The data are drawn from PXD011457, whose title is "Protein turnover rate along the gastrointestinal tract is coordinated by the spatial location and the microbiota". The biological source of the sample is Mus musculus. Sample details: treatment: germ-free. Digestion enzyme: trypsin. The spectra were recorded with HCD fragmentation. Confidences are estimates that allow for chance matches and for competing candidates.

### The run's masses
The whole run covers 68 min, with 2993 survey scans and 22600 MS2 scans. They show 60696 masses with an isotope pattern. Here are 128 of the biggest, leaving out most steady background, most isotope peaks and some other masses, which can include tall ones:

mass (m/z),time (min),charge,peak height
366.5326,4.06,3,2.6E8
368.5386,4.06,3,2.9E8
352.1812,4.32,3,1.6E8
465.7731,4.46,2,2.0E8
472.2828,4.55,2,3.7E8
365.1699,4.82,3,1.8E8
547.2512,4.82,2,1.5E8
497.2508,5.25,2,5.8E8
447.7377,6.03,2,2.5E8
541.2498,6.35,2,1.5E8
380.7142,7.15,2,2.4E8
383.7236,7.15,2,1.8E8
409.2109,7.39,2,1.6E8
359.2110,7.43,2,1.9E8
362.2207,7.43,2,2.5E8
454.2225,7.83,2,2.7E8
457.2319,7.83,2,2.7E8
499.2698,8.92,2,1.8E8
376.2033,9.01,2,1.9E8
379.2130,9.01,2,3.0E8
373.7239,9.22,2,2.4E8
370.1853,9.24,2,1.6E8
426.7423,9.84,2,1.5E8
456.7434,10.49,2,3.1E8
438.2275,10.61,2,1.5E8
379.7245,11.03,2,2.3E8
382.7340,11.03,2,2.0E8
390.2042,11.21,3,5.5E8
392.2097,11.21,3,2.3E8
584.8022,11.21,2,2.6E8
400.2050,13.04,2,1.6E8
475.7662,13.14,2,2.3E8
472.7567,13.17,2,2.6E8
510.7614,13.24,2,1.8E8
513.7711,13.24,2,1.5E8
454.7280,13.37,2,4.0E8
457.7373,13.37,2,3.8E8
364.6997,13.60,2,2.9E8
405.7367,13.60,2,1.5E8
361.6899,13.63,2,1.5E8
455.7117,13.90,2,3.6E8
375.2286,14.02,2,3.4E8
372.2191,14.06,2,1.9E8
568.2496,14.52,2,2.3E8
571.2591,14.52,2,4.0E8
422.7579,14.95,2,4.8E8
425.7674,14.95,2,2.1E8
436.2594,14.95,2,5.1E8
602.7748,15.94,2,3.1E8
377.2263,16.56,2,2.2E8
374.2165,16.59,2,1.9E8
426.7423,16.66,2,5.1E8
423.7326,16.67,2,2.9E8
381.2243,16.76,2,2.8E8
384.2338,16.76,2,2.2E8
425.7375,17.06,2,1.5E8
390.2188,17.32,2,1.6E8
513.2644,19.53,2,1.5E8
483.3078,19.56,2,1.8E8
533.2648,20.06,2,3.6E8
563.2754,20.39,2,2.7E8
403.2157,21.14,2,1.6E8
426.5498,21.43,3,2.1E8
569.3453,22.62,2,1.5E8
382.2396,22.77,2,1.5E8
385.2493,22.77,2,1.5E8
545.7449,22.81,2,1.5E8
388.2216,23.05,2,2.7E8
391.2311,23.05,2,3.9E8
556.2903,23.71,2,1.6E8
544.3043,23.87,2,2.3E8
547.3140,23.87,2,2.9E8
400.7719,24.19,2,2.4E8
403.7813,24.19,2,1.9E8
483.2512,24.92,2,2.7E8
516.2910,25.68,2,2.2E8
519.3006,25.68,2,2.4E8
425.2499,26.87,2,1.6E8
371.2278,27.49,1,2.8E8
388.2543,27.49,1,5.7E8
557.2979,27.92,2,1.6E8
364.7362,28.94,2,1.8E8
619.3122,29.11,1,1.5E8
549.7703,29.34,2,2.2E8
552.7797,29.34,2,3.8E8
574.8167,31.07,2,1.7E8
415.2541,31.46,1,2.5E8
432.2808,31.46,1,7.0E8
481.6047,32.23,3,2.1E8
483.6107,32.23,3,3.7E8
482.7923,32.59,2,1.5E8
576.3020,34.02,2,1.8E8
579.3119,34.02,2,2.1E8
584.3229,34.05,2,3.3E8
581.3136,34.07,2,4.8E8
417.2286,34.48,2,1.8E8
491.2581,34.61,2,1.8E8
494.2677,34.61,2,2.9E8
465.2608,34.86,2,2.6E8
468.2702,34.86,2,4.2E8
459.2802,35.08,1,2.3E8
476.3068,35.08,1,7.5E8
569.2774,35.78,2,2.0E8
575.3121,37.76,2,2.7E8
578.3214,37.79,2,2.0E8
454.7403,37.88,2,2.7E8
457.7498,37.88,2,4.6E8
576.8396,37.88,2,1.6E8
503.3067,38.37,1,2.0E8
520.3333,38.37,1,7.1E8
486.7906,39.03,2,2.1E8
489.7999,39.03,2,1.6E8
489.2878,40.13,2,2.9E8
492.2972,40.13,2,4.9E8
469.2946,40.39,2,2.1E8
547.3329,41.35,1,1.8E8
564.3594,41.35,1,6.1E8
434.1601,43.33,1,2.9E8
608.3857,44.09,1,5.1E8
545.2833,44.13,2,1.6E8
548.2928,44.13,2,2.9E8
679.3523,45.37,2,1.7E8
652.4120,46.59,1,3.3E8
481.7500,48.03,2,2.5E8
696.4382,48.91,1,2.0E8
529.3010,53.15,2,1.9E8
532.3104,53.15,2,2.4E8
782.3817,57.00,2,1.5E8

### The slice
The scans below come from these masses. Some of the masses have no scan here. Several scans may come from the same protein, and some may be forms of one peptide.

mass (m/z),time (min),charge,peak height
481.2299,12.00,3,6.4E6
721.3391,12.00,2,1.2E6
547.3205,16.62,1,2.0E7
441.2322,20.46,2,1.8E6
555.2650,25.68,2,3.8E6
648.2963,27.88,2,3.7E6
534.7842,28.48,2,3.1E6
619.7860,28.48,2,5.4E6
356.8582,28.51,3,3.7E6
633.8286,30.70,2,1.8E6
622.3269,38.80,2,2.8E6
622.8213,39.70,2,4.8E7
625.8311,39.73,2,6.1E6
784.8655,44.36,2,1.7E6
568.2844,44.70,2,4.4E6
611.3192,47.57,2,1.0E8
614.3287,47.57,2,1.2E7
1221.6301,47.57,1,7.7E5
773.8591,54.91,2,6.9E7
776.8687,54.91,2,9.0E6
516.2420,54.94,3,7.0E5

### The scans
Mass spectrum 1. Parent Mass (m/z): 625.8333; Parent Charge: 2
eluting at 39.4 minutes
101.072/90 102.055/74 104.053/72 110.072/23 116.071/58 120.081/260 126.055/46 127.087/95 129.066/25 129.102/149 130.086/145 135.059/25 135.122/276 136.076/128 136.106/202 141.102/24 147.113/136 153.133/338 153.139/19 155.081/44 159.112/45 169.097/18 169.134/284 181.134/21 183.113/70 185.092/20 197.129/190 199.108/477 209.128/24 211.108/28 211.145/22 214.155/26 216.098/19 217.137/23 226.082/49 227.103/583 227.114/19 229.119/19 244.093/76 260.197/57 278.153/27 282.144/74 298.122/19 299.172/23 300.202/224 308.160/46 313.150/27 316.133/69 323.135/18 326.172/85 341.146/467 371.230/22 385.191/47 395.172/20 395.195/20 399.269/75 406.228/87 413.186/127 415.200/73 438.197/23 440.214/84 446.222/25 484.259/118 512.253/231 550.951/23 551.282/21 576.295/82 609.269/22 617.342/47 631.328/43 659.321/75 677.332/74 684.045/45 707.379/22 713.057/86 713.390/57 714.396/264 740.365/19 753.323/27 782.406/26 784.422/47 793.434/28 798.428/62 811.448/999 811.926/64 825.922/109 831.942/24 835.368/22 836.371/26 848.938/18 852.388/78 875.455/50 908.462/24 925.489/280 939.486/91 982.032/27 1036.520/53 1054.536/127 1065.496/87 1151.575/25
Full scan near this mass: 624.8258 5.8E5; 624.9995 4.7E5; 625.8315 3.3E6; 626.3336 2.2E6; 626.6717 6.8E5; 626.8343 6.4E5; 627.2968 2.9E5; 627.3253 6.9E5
Leading candidate: VPENPPSMVFK[Label:13C(6)] (99%)
Source protein: Transgelin (Tagln, P37804)
Interpreted peaks:
* 102.055 = Imm-E
* 104.053 = Imm-M
* 120.081 = Imm-F
* 135.122 = y1-H2O
* 136.106 = y1-NH3
* 153.133 = y1
* 169.134 = a2
* 185.092 = internal PS
* 197.129 = b2
* 199.108 = internal PE-CO
* 216.098 = internal EN-CO
* 226.082 = internal EN-H2O
* 227.103 = internal PE
* 244.093 = internal EN
* 282.144 = internal PPS
* 298.122 = internal PSM-H2O
* 300.202 = y2
* 308.160 = b3-H2O
* 316.133 = internal PSM
* 323.135 = internal PEN-H2O
* 326.172 = b3
* 341.146 = internal PEN
* 399.269 = y3
* 406.228 = y7 2+
* 413.186 = internal PPSM
* 415.200 = internal PSMV
* 438.197 = internal PENP
* 440.214 = b4
* 512.253 = internal PPSMV
* 576.295 = y10 2+
* 617.342 = y5
* 659.321 = internal PPSMVF
* 714.396 = y6
* 793.434 = y7-H2O
* 811.448 = y7
* 835.368 = b8-NH3
* 852.388 = b8
* 908.462 = y8-NH3
* 925.489 = y8
* 1036.520 = y9-H2O
* 1054.536 = y9

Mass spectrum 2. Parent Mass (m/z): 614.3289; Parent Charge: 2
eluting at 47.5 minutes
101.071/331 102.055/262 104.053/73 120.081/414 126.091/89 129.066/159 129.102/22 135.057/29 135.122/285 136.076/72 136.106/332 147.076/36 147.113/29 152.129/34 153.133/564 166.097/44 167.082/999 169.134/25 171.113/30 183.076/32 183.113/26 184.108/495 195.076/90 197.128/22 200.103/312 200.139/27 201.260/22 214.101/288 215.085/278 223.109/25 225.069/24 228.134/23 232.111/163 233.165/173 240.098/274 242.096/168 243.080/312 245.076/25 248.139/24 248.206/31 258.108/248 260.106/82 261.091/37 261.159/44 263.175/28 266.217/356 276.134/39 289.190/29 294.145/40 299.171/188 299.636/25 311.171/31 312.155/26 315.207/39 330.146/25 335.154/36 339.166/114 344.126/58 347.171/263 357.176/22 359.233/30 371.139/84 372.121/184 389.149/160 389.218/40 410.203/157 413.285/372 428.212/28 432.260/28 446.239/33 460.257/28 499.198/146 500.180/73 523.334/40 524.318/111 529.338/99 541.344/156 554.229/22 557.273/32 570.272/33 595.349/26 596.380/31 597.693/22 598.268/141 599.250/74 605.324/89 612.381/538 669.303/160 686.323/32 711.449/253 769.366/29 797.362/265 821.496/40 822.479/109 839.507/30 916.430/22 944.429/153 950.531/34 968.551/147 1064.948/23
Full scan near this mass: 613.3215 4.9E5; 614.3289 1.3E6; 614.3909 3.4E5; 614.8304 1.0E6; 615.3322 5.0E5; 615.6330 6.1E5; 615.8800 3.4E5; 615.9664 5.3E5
Leading candidate: QMEQVAQFLK[Label:13C(6)] (99%)
Source protein: Transgelin (Tagln, P37804)
Interpreted peaks:
* 101.071 = a1
* 102.055 = Imm-E
* 104.053 = Imm-M
* 120.081 = Imm-F
* 135.122 = y1-H2O
* 136.106 = y1-NH3
* 153.133 = y1
* 171.113 = internal VA
* 200.103 = internal AQ
* 200.139 = internal QV-CO
* 228.134 = internal QV
* 232.111 = a2
* 233.165 = internal FL-CO
* 240.098 = internal EQ-H2O
* 242.096 = b2-H2O
* 243.080 = b2-NH3
* 248.139 = internal QF-CO
* 248.206 = y2-H2O
* 258.108 = internal EQ
* 260.106 = b2
* 261.091 = internal ME
* 261.159 = internal FL
* 266.217 = y2
* 276.134 = internal QF
* 299.171 = internal QVA
* 339.166 = internal EQV-H2O
* 347.171 = internal AQF
* 357.176 = internal EQV
* 371.139 = b3-H2O
* 372.121 = b3-NH3
* 389.149 = b3
* 389.218 = internal QFL
* 413.285 = y3
* 428.212 = internal EQVA
* 446.239 = internal VAQF
* 460.257 = internal AQFL
* 499.198 = b4-H2O
* 500.180 = b4-NH3
* 523.334 = y4-H2O
* 524.318 = y4-NH3
* 541.344 = y4
* 595.349 = y5-NH3
* 598.268 = b5-H2O
* 599.250 = b5-NH3
* 605.324 = p-H2O 2+
* 612.381 = y5
* 669.303 = b6-H2O
* 711.449 = y6
* 797.362 = b7-H2O
* 822.479 = y7-NH3
* 839.507 = y7
* 944.429 = b8-H2O
* 950.531 = y8-H2O
* 968.551 = y8

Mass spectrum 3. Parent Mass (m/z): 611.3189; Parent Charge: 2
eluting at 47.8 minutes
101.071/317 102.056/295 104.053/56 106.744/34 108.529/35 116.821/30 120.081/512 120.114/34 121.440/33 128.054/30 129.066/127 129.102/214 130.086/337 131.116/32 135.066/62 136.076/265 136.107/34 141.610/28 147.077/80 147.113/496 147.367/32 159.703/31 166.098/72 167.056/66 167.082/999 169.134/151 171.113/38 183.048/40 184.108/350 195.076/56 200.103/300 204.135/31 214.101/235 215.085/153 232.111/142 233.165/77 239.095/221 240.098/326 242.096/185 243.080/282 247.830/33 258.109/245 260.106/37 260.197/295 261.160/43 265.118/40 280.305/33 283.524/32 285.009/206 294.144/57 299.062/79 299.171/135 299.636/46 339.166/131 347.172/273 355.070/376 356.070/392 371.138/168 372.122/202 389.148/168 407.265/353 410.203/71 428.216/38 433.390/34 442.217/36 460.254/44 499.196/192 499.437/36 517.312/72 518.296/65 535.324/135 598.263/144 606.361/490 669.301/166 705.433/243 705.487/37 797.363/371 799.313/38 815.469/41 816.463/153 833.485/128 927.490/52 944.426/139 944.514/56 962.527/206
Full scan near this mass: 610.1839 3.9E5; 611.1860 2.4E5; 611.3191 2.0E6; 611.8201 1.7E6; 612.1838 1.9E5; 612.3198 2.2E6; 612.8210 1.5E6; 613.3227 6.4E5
Relative to scan 2, this peptide measures about 6.02 Da lighter. The peaks in common include scan 2's b2 and b3. Shifted by that mass: scan 2's y1 to 147.113, y2 to 260.197, y3 to 407.265, y4 to 535.324, y5 to 606.361.
Leading candidate: QMEQVAQFLK (99%)
Source protein: Transgelin (Tagln, P37804)
Interpreted peaks:
* 101.071 = a1
* 102.056 = Imm-E
* 104.053 = Imm-M
* 120.081 = Imm-F
* 129.102 = y1-H2O
* 130.086 = y1-NH3
* 147.113 = y1
* 171.113 = internal VA
* 200.103 = internal AQ
* 232.111 = a2
* 233.165 = internal FL-CO
* 240.098 = internal EQ-H2O
* 242.096 = b2-H2O
* 243.080 = b2-NH3
* 258.109 = internal EQ
* 260.106 = b2
* 260.197 = y2
* 261.160 = internal FL
* 299.171 = internal QVA
* 347.172 = internal AQF
* 371.138 = b3-H2O
* 372.122 = b3-NH3
* 389.148 = b3
* 407.265 = y3
* 428.216 = internal EQVA
* 460.254 = internal AQFL
* 499.196 = b4-H2O
* 517.312 = y4-H2O
* 518.296 = y4-NH3
* 535.324 = y4
* 598.263 = b5-H2O
* 606.361 = y5
* 669.301 = b6-H2O
* 705.433 = y6
* 797.363 = b7-H2O
* 816.463 = y7-NH3
* 833.485 = y7
* 944.426 = b8-H2O
* 944.514 = y8-H2O
* 962.527 = y8

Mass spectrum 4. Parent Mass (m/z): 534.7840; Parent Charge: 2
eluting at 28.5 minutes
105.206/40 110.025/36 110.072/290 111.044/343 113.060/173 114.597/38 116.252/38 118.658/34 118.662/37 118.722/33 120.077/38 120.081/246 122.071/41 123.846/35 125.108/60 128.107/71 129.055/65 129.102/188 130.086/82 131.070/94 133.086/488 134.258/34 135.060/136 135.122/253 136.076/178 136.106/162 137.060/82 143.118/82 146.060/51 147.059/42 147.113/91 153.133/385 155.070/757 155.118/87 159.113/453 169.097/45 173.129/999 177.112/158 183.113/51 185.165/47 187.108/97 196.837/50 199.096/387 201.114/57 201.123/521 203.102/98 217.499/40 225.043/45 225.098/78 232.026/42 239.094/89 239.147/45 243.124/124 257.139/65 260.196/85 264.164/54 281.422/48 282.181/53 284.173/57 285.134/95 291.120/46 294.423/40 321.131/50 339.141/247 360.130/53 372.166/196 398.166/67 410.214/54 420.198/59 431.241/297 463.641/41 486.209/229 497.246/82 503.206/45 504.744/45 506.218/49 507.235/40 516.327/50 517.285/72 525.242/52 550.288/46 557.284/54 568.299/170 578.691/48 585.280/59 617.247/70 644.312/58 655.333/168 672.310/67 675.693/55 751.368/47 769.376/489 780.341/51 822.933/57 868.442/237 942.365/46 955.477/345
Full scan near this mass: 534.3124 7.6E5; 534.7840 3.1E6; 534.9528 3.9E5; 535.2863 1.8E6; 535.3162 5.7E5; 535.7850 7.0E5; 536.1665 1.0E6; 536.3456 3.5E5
Leading candidate: LSVNSHFMK[Label:13C(6)] (99%)
Source protein: Acyl carrier protein, mitochondrial (Ndufab1, Q9CR21)
Interpreted peaks:
* 110.072 = Imm-H
* 120.081 = Imm-F
* 135.122 = y1-H2O
* 136.106 = y1-NH3
* 153.133 = y1
* 173.129 = a2
* 183.113 = b2-H2O
* 201.123 = b2
* 282.181 = b3-H2O
* 284.173 = y2
* 321.131 = internal NSH-H2O
* 339.141 = internal NSH
* 372.166 = internal SHF
* 431.241 = y3
* 486.209 = internal NSHF
* 503.206 = internal SHFM
* 550.288 = y4-H2O
* 568.299 = y4
* 655.333 = y5
* 751.368 = y6-H2O
* 769.376 = y6
* 868.442 = y7
* 955.477 = y8

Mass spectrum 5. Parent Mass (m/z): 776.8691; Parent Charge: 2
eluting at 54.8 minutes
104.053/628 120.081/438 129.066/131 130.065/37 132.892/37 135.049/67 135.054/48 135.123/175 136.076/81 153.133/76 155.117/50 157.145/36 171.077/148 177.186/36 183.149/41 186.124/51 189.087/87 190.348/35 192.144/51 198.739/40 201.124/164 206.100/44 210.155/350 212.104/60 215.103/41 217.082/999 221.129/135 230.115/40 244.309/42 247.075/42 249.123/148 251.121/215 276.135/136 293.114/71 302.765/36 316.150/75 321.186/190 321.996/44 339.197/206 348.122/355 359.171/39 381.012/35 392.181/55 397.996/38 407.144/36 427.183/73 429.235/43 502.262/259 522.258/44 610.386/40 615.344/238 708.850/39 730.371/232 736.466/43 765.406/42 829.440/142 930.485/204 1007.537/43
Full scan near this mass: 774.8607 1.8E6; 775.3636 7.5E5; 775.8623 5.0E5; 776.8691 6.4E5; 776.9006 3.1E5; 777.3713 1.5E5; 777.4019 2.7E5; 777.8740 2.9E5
Leading candidate: TDMFQTVDLYEGK[Label:13C(6)] (99%)
Source protein: Transgelin (Tagln, P37804)
Interpreted peaks:
* 104.053 = Imm-M
* 120.081 = Imm-F
* 135.123 = y1-H2O
* 136.076 = Imm-Y
* 153.133 = y1
* 189.087 = a2
* 192.144 = y2-H2O
* 201.124 = internal TV
* 210.155 = y2
* 212.104 = internal QT-H2O
* 215.103 = internal VD
* 217.082 = b2
* 230.115 = internal QT
* 247.075 = internal DM
* 276.135 = internal FQ
* 293.114 = internal YE
* 316.150 = internal TVD
* 321.186 = y3-H2O
* 339.197 = y3
* 348.122 = b3
* 392.181 = internal DLY
* 429.235 = internal TVDL
* 502.262 = y4
* 615.344 = y5
* 730.371 = y6
* 829.440 = y7
* 930.485 = y8

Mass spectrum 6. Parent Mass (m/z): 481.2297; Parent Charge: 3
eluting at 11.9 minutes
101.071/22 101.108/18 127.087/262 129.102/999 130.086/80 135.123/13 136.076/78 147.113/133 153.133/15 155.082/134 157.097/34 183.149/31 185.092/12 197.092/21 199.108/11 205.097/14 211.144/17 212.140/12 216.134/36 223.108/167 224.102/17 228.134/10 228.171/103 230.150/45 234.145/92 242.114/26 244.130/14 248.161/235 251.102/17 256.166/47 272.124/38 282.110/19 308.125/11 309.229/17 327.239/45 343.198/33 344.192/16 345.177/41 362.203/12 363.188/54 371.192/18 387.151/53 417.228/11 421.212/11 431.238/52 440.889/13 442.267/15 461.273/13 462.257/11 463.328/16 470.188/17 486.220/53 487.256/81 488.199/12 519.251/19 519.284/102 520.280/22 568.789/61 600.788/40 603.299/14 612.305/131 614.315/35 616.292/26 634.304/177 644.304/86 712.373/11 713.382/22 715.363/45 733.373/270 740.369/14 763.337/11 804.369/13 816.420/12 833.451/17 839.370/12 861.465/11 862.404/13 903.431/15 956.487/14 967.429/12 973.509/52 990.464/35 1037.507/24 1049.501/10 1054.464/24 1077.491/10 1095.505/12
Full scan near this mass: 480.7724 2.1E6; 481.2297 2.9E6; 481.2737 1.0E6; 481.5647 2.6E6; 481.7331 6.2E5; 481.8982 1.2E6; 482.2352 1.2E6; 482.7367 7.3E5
Leading candidate: GPSYGM[Oxidation]SREVQSK (99%)
Source protein: Transgelin (Tagln, P37804)
Interpreted peaks:
* 101.071 = Imm-Q
* 101.108 = Imm-K
* 127.087 = a2
* 129.102 = y1-H2O
* 130.086 = y1-NH3
* 136.076 = Imm-Y
* 147.113 = y1
* 155.082 = b2
* 216.134 = y2-H2O
* 224.102 = b3-H2O
* 234.145 = y2
* 242.114 = b3
* 308.125 = internal SYG
* 344.192 = y3-H2O
* 345.177 = y3-NH3
* 362.203 = y3
* 417.228 = y7 2+
* 461.273 = y4
* 487.256 = y9-CH4SO 2+
* 519.251 = y9 2+
* 568.789 = y10-CH4SO 2+
* 600.788 = y10 2+
* 612.305 = y11-CH4SO 2+
* 644.304 = y11 2+
* 816.420 = y7-NH3
* 833.451 = y7
* 973.509 = y9-CH4SO
* 1037.507 = y9

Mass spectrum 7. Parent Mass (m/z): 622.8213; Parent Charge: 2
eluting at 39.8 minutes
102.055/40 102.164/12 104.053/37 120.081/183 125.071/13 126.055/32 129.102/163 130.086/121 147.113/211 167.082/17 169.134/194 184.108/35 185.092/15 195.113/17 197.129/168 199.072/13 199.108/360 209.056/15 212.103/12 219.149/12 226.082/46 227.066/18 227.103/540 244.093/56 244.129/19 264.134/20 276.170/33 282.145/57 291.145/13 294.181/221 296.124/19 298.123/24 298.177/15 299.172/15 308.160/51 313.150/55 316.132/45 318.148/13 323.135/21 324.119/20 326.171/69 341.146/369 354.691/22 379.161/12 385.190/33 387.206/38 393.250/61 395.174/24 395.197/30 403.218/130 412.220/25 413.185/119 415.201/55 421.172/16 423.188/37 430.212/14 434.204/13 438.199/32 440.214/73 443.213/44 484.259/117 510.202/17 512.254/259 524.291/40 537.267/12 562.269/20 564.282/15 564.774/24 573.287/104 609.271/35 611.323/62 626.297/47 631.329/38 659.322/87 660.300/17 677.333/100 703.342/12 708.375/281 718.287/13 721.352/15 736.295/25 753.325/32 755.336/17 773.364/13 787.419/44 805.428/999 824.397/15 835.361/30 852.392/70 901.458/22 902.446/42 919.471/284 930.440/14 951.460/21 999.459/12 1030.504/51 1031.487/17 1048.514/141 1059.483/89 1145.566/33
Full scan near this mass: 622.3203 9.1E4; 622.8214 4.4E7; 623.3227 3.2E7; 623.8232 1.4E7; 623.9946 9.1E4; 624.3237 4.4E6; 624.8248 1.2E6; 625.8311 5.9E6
Relative to scan 1, the neutral mass is about 6.02 Da lighter. Recurring here: that scan's b2, b3, b4 and b8. Shifted by that mass: that scan's y1 to 147.113, y2 to 294.181, y3 to 393.250, y5 to 611.323, y6 to 708.375.
Leading candidate: VPENPPSMVFK (99%)
Source protein: Transgelin (Tagln, P37804)
Interpreted peaks:
* 102.055 = Imm-E
* 104.053 = Imm-M
* 120.081 = Imm-F
* 129.102 = y1-H2O
* 130.086 = y1-NH3
* 147.113 = y1
* 167.082 = internal PS-H2O
* 169.134 = a2
* 184.108 = internal NP-CO
* 185.092 = internal PS
* 195.113 = internal PP
* 197.129 = b2
* 199.108 = internal PE-CO
* 212.103 = internal NP
* 226.082 = internal EN-H2O
* 227.103 = internal PE
* 244.093 = internal EN
* 264.134 = internal PPS-H2O
* 276.170 = y2-H2O
* 282.145 = internal PPS
* 294.181 = y2
* 298.123 = internal PSM-H2O
* 298.177 = a3
* 308.160 = b3-H2O
* 316.132 = internal PSM
* 318.148 = internal SMV
* 323.135 = internal PEN-H2O
* 326.171 = b3
* 341.146 = internal PEN
* 354.691 = y6 2+
* 393.250 = y3
* 403.218 = y7 2+
* 412.220 = a4
* 413.185 = internal PPSM
* 415.201 = internal PSMV
* 423.188 = b4-NH3
* 438.199 = internal PENP
* 440.214 = b4
* 512.254 = internal PPSMV
* 524.291 = y4
* 537.267 = b5
* 562.269 = internal PSMVF
* 564.282 = y10-H2O 2+
* 564.774 = y10-NH3 2+
* 573.287 = y10 2+
* 611.323 = y5
* 659.322 = internal PPSMVF
* 703.342 = b7-H2O
* 708.375 = y6
* 721.352 = b7
* 787.419 = y7-H2O
* 805.428 = y7
* 824.397 = a8
* 835.361 = b8-NH3
* 852.392 = b8
* 901.458 = y8-H2O
* 902.446 = y8-NH3
* 919.471 = y8
* 951.460 = b9
* 1030.504 = y9-H2O
* 1031.487 = y9-NH3
* 1048.514 = y9
* 1145.566 = y10

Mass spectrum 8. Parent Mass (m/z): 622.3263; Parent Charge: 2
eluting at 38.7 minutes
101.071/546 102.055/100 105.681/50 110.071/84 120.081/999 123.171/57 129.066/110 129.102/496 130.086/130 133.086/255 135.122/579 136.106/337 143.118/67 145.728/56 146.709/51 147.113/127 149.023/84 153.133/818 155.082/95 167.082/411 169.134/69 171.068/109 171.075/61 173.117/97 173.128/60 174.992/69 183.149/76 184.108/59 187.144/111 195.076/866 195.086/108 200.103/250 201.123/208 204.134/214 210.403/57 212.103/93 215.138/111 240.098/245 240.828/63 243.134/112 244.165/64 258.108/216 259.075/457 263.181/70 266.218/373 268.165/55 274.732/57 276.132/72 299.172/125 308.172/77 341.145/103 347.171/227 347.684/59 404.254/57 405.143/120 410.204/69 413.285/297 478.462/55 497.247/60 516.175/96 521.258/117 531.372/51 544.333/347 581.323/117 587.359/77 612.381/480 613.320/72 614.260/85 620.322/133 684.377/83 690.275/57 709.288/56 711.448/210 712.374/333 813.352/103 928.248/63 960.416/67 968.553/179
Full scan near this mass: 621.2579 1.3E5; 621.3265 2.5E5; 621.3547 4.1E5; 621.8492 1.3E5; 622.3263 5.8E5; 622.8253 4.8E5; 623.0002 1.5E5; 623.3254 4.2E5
Relative to scan 2, the neutral mass is about 15.99 Da heavier. Shared peaks include scan 2's y1, y2, y3, y5, y6 and y8. Moved by the same mass: scan 2's b3 to 405.143.
Leading candidate: QM[Oxidation]EQVAQFLK[Label:13C(6)] (99%)
Source protein: Transgelin (Tagln, P37804)
Interpreted peaks:
* 101.071 = a1
* 102.055 = Imm-E
* 120.081 = Imm-F
* 135.122 = y1-H2O
* 136.106 = y1-NH3
* 153.133 = y1
* 212.103 = b2-CH4SO
* 259.075 = b2-NH3
* 266.218 = y2
* 299.172 = internal QVA
* 341.145 = b3-CH4SO
* 347.171 = internal AQF
* 405.143 = b3
* 413.285 = y3
* 516.175 = b4-NH3
* 612.381 = y5
* 613.320 = p-H2O 2+
* 614.260 = b5-H2O
* 711.448 = y6
* 813.352 = b7-H2O
* 960.416 = b8-H2O
* 968.553 = y8

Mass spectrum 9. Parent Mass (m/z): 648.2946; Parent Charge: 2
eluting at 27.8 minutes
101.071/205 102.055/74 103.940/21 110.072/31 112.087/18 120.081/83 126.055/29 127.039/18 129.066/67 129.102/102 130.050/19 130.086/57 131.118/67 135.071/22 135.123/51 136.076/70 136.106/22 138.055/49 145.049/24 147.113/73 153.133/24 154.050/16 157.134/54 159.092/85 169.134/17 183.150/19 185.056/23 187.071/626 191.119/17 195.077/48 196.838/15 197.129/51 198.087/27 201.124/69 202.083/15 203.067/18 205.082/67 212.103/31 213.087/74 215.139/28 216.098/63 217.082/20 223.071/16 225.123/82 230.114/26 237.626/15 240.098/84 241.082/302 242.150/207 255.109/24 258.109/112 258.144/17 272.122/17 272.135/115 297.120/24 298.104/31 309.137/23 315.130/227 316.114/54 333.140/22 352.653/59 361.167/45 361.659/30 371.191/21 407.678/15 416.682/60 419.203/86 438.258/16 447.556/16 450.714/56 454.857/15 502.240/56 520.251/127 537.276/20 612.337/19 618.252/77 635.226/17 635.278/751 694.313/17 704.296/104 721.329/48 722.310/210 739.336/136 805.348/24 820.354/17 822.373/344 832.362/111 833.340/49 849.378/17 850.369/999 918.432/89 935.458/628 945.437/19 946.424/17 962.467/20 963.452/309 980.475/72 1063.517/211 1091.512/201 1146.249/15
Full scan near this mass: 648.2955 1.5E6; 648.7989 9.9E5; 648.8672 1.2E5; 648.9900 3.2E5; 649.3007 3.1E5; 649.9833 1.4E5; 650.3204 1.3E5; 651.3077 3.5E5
Leading candidate: RDFTDSQLQEG (99%)
Source protein: Transgelin (Tagln, P37804)
Interpreted peaks:
* 101.071 = Imm-Q
* 102.055 = Imm-E
* 112.087 = Imm-R-NH3
* 120.081 = Imm-F
* 185.056 = internal DS-H2O
* 187.071 = y2-H2O
* 198.087 = internal SQ-H2O
* 203.067 = internal DS
* 205.082 = y2
* 216.098 = internal SQ
* 217.082 = internal TD
* 230.114 = internal QE-CO
* 240.098 = internal QE-H2O
* 242.150 = internal QL
* 255.109 = b2-NH3
* 258.109 = internal QE
* 272.135 = b2
* 309.137 = b5-H2O 2+
* 315.130 = y3-H2O
* 316.114 = y3-NH3
* 333.140 = y3
* 352.653 = b6-H2O 2+
* 361.659 = b6 2+
* 371.191 = internal LQE
* 416.682 = b7-H2O 2+
* 419.203 = b3
* 502.240 = b4-H2O
* 520.251 = b4
* 618.252 = b5-NH3
* 635.278 = b5
* 694.313 = a6
* 704.296 = b6-H2O
* 722.310 = b6
* 822.373 = a7
* 832.362 = b7-H2O
* 833.340 = b7-NH3
* 850.369 = b7
* 935.458 = a8
* 945.437 = b8-H2O
* 946.424 = b8-NH3
* 963.452 = b8
* 1063.517 = a9
* 1091.512 = b9

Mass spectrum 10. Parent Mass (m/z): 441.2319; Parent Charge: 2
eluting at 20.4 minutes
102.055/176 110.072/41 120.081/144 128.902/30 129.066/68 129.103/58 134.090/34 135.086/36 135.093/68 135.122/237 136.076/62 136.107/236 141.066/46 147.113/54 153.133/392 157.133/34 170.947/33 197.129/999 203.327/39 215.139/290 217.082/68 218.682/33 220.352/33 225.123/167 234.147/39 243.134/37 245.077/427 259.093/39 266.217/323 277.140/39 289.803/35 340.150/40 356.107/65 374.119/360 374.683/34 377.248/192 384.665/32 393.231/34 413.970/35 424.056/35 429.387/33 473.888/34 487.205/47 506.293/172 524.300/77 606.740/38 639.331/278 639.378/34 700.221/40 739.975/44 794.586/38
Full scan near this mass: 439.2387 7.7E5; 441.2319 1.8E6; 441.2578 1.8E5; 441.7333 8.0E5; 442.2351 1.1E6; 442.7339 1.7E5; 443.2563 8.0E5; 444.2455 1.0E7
Leading candidate: ELDEEIK[Label:13C(6)] (95%)
Source protein: N-myc-interactor (Nmi, O35309)
Interpreted peaks:
* 102.055 = a1
* 135.122 = y1-H2O
* 136.107 = y1-NH3
* 153.133 = y1
* 215.139 = a2
* 217.082 = internal DE-CO
* 225.123 = b2-H2O
* 243.134 = b2
* 245.077 = internal DE
* 259.093 = internal EE
* 266.217 = y2
* 340.150 = b3-H2O
* 356.107 = internal DEE-H2O
* 374.119 = internal DEE
* 377.248 = y3-H2O
* 487.205 = b4
* 506.293 = y4-H2O
* 524.300 = y4
* 639.331 = y5

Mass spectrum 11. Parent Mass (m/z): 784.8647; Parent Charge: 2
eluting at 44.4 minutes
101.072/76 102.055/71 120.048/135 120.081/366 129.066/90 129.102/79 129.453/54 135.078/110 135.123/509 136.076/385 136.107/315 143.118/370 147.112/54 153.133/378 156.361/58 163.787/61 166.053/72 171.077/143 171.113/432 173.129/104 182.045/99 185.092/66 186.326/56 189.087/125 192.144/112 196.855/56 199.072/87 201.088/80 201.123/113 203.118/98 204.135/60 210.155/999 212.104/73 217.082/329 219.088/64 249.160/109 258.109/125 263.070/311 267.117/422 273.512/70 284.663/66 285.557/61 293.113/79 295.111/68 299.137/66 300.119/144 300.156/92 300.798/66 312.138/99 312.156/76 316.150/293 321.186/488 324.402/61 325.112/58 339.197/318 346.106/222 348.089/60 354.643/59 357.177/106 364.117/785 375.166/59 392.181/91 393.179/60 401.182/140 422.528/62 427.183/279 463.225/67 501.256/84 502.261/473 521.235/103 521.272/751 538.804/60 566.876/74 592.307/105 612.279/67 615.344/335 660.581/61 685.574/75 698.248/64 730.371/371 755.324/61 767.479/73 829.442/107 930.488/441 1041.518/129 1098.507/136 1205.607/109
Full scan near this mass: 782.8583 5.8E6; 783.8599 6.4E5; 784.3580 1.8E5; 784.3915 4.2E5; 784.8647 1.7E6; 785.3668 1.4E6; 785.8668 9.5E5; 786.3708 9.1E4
Compared with scan 5, this peptide measures about 15.99 Da heavier. The peaks in common include scan 5's y1, y2, y3, y4, y5, y6, y7 and y8. Moved by the same mass: scan 5's b3 to 364.117.
Leading candidate: TDM[Oxidation]FQTVDLYEGK[Label:13C(6)] (99%)
Source protein: Transgelin (Tagln, P37804)
Interpreted peaks:
* 101.072 = Imm-Q
* 102.055 = Imm-E
* 120.081 = Imm-F
* 135.123 = y1-H2O
* 136.076 = Imm-Y
* 136.107 = y1-NH3
* 153.133 = y1
* 173.129 = internal TV-CO
* 189.087 = a2
* 192.144 = y2-H2O
* 199.072 = b2-H2O
* 201.123 = internal TV
* 210.155 = y2
* 217.082 = b2
* 263.070 = internal DM[Oxidation]
* 267.117 = internal M[Oxidation]F-CO
* 293.113 = internal YE
* 295.111 = internal M[Oxidation]F
* 300.119 = b3-CH4SO
* 316.150 = internal TVD
* 321.186 = y3-H2O
* 339.197 = y3
* 346.106 = b3-H2O
* 357.177 = y6-NH3 2+
* 364.117 = b3
* 392.181 = internal DLY
* 502.261 = y4
* 615.344 = y5
* 730.371 = y6
* 829.442 = y7
* 930.488 = y8
* 1041.518 = y9-NH3
* 1205.607 = y10

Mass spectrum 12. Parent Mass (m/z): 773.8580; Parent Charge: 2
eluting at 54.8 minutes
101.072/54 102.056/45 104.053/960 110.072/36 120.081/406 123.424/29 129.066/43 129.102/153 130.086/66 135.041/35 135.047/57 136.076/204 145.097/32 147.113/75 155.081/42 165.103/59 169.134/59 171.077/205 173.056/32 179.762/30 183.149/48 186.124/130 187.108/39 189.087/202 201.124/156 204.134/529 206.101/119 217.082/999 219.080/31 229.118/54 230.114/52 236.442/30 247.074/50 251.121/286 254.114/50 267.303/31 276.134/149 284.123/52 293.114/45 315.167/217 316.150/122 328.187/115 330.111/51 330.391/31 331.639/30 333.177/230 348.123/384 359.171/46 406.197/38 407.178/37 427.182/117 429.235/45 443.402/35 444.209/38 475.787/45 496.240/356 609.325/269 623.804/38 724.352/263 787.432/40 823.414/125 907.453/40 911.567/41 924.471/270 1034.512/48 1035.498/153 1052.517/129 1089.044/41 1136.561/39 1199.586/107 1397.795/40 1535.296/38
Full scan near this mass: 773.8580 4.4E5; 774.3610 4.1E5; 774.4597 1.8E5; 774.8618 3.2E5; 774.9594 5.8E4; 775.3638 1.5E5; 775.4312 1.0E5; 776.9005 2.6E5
Relative to scan 5, the neutral mass is about 6.02 Da lighter. Shared peaks include scan 5's b2 and b3. Moved by the same mass: that scan's y1 to 147.113, y2 to 204.134, y3 to 333.177, y4 to 496.240, y5 to 609.325.
Leading candidate: TDMFQTVDLYEGK (99%)
Source protein: Transgelin (Tagln, P37804)
Interpreted peaks:
* 101.072 = Imm-Q
* 102.056 = Imm-E
* 104.053 = Imm-M
* 120.081 = Imm-F
* 129.102 = y1-H2O
* 130.086 = y1-NH3
* 136.076 = Imm-Y
* 147.113 = y1
* 186.124 = y2-H2O
* 187.108 = y2-NH3
* 189.087 = a2
* 201.124 = internal TV
* 204.134 = y2
* 217.082 = b2
* 219.080 = internal DM-CO
* 229.118 = internal DL
* 230.114 = internal QT
* 247.074 = internal DM
* 276.134 = internal FQ
* 293.114 = internal YE
* 315.167 = y3-H2O
* 316.150 = y3-NH3
* 328.187 = internal VDL
* 330.111 = b3-H2O
* 333.177 = y3
* 348.123 = b3
* 406.197 = internal LYE
* 407.178 = internal MFQ
* 429.235 = internal TVDL
* 444.209 = internal QTVD
* 496.240 = y4
* 609.325 = y5
* 724.352 = y6
* 823.414 = y7
* 924.471 = y8
* 1034.512 = y9-H2O
* 1035.498 = y9-NH3
* 1052.517 = y9
* 1199.586 = y10

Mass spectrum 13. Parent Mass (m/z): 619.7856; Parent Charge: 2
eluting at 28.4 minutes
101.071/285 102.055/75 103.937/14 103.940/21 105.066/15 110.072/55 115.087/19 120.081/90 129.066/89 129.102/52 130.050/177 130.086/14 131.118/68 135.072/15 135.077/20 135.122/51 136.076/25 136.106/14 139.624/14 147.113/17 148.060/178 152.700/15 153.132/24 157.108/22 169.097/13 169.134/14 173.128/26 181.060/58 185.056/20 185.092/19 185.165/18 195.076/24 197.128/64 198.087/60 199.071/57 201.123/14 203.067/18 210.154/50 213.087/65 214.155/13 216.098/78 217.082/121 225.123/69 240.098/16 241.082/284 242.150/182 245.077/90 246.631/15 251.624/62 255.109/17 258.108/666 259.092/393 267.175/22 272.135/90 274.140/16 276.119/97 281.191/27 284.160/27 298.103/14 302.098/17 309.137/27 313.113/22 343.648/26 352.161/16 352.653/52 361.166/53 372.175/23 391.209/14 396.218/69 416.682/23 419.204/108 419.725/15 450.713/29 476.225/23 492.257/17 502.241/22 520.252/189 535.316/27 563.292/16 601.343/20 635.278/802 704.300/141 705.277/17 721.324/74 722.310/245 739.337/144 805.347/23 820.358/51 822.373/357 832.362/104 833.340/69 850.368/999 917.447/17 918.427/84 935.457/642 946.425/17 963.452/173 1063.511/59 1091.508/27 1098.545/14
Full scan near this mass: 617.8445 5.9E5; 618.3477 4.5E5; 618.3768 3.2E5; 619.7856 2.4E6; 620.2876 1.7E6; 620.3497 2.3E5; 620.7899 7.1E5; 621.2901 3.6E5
Against scan 9, this peptide measures about 57.02 Da lighter. Shared peaks include scan 9's b2, b3, b4, b5, b6, b7, b8 and b9. Shifted by that mass: that scan's y2 to 148.060 (y1 here), y3 to 276.119 (y2 here).
Leading candidate: RDFTDSQLQE (99%)
Source protein: Transgelin (Tagln, P37804)
Interpreted peaks:
* 101.071 = Imm-Q
* 102.055 = Imm-E
* 120.081 = Imm-F
* 130.050 = y1-H2O
* 148.060 = y1
* 185.056 = internal DS-H2O
* 198.087 = internal SQ-H2O
* 199.071 = internal TD-H2O
* 203.067 = internal DS
* 214.155 = internal QL-CO
* 216.098 = internal SQ
* 217.082 = internal TD
* 242.150 = internal QL
* 255.109 = b2-NH3
* 258.108 = y2-H2O
* 259.092 = y2-NH3
* 272.135 = b2
* 276.119 = y2
* 309.137 = b5-H2O 2+
* 352.653 = b6-H2O 2+
* 372.175 = y3-NH3
* 391.209 = a3
* 416.682 = b7-H2O 2+
* 419.204 = b3
* 492.257 = a4
* 502.241 = b4-H2O
* 520.252 = b4
* 635.278 = b5
* 704.300 = b6-H2O
* 705.277 = b6-NH3
* 722.310 = b6
* 822.373 = a7
* 832.362 = b7-H2O
* 833.340 = b7-NH3
* 850.368 = b7
* 935.457 = a8
* 946.425 = b8-NH3
* 963.452 = b8
* 1063.511 = a9
* 1091.508 = b9

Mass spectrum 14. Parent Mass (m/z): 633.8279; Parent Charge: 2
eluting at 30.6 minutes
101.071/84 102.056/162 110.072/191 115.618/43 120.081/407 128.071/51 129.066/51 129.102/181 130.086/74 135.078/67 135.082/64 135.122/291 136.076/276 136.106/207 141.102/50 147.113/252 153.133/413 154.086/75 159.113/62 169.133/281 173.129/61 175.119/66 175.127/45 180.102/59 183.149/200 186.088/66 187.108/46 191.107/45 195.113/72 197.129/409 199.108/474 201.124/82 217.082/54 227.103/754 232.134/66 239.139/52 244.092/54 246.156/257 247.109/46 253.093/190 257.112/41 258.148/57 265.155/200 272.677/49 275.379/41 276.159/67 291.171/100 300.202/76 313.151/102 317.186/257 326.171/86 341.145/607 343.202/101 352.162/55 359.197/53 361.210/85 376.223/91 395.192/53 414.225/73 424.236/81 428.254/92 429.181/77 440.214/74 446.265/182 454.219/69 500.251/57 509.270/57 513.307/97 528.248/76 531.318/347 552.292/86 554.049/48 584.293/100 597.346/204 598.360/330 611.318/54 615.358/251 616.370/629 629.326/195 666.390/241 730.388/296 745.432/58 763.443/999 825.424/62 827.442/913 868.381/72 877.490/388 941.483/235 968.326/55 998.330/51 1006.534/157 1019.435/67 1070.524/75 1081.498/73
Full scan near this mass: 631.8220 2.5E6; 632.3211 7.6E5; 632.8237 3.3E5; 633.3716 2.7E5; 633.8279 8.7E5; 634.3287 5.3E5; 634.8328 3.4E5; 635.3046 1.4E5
Against scan 1, the neutral mass is about 15.99 Da heavier. The peaks in common include scan 1's b2, b3, b4, y1 and y2. Shifted by that mass, divided by the ion's charge: scan 1's b8 to 868.381, y6 to 730.388, y7 to 827.442, y7 2+ to 414.225, y8 to 941.483.
Leading candidate: VPENPPSM[Oxidation]VFK[Label:13C(6)] (98%)
Source protein: Transgelin (Tagln, P37804)
Interpreted peaks:
* 102.056 = Imm-E
* 120.081 = Imm-F
* 135.122 = y1-H2O
* 136.106 = y1-NH3
* 153.133 = y1
* 169.133 = a2
* 197.129 = b2
* 300.202 = y2
* 326.171 = b3
* 341.145 = internal PEN
* 414.225 = y7 2+
* 429.181 = internal PPSM[Oxidation]
* 440.214 = b4
* 528.248 = internal PPSM[Oxidation]V
* 552.292 = y10-CH4SO 2+
* 584.293 = y10 2+
* 666.390 = y6-CH4SO
* 730.388 = y6
* 763.443 = y7-CH4SO
* 827.442 = y7
* 868.381 = b8
* 877.490 = y8-CH4SO
* 941.483 = y8
* 1006.534 = y9-CH4SO
* 1070.524 = y9

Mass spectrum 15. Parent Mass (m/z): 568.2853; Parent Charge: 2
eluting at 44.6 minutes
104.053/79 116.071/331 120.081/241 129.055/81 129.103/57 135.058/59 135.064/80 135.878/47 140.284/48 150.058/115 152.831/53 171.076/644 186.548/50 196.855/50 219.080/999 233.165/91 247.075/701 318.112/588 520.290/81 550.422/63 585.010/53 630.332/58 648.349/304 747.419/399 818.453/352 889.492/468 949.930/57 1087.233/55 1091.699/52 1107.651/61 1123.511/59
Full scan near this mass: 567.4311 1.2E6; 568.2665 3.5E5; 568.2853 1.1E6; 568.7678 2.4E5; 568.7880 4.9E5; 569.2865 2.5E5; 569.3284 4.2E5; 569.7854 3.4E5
Leading candidate: DMAAVQRTLM (99%)
Source protein: Transgelin (Tagln, P37804) (or a close relative)
Interpreted peaks:
* 104.053 = Imm-M
* 150.058 = y1
* 219.080 = a2
* 247.075 = b2
* 318.112 = b3
* 520.290 = y4
* 648.349 = y5
* 747.419 = y6
* 818.453 = y7
* 889.492 = y8

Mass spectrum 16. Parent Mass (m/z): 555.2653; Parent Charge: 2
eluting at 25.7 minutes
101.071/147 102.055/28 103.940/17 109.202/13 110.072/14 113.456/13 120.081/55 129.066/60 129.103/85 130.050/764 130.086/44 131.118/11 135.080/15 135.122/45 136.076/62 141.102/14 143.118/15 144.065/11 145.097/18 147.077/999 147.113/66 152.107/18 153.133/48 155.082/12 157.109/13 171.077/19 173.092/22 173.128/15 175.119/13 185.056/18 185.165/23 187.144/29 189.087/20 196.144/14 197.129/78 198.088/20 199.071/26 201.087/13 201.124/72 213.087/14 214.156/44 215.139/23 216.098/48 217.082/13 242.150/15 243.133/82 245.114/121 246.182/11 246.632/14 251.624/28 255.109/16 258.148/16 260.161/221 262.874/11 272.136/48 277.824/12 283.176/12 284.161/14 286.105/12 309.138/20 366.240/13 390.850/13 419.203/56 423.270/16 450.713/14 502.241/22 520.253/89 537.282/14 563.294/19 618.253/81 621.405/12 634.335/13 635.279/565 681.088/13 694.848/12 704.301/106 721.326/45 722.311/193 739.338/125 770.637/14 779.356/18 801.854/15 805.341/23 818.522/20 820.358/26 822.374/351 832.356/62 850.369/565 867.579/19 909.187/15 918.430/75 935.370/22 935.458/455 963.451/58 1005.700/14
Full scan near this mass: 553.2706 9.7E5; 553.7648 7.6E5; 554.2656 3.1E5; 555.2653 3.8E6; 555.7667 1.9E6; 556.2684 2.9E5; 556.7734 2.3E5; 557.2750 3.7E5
Relative to scan 13, the neutral mass is about 129.04 Da lighter. Shared peaks include that scan's b2, b3, b4, b5, b6, b7 and b8. Shifted by that mass: scan 13's y2 to 147.077 (y1 here).
Leading candidate: RDFTDSQLQ (99%)
Source protein: Transgelin (Tagln, P37804)
Interpreted peaks:
* 101.071 = Imm-Q
* 120.081 = Imm-F
* 129.066 = y1-H2O
* 130.050 = y1-NH3
* 147.077 = y1
* 189.087 = internal TD-CO
* 198.088 = internal SQ-H2O
* 199.071 = internal TD-H2O
* 216.098 = internal SQ
* 217.082 = internal TD
* 242.150 = y2-H2O
* 243.133 = y2-NH3
* 251.624 = b4-H2O 2+
* 255.109 = b2-NH3
* 260.161 = y2
* 272.136 = b2
* 309.138 = b5-H2O 2+
* 419.203 = b3
* 502.241 = b4-H2O
* 520.253 = b4
* 618.253 = b5-NH3
* 635.279 = b5
* 704.301 = b6-H2O
* 722.311 = b6
* 822.374 = a7
* 832.356 = b7-H2O
* 850.369 = b7
* 935.458 = a8
* 963.451 = b8

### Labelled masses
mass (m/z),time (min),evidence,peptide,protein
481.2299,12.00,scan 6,GPSYGM[Oxidation]SREVQSK,Tagln
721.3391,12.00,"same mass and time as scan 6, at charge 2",GPSYGM[Oxidation]SREVQSK,Tagln
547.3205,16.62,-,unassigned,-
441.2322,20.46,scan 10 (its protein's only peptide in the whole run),ELDEEIK[Label:13C(6)],Nmi (rests on one peptide)
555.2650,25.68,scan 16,RDFTDSQLQ,Tagln
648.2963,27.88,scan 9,RDFTDSQLQEG,Tagln
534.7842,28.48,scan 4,LSVNSHFMK[Label:13C(6)],Ndufab1
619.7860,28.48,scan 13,RDFTDSQLQE,Tagln
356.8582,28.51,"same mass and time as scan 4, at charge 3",LSVNSHFMK[Label:13C(6)],Ndufab1
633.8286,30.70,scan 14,VPENPPSM[Oxidation]VFK[Label:13C(6)],Tagln
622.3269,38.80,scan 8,QM[Oxidation]EQVAQFLK[Label:13C(6)],Tagln
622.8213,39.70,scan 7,VPENPPSMVFK,Tagln
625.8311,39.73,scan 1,VPENPPSMVFK[Label:13C(6)],Tagln
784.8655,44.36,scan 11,TDM[Oxidation]FQTVDLYEGK[Label:13C(6)],Tagln
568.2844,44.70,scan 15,DMAAVQRTLM,Tagln (or a close relative)
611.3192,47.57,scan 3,QMEQVAQFLK,Tagln
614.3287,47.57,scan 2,QMEQVAQFLK[Label:13C(6)],Tagln
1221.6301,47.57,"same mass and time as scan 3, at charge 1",QMEQVAQFLK,Tagln
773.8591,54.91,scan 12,TDMFQTVDLYEGK,Tagln
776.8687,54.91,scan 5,TDMFQTVDLYEGK[Label:13C(6)],Tagln
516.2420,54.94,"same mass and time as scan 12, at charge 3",TDMFQTVDLYEGK,Tagln

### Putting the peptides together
- Scans 1, 2, 3, 5, 6, 7, 8, 9, 11, 12, 13, 14, 15 and 16: 8 peptides of Transgelin (Tagln, P37804). These scans cover residues 5-17, 79-99, 109-131 and 161-171 of its 201 residues. 1 of the peptides could also come from a close relative.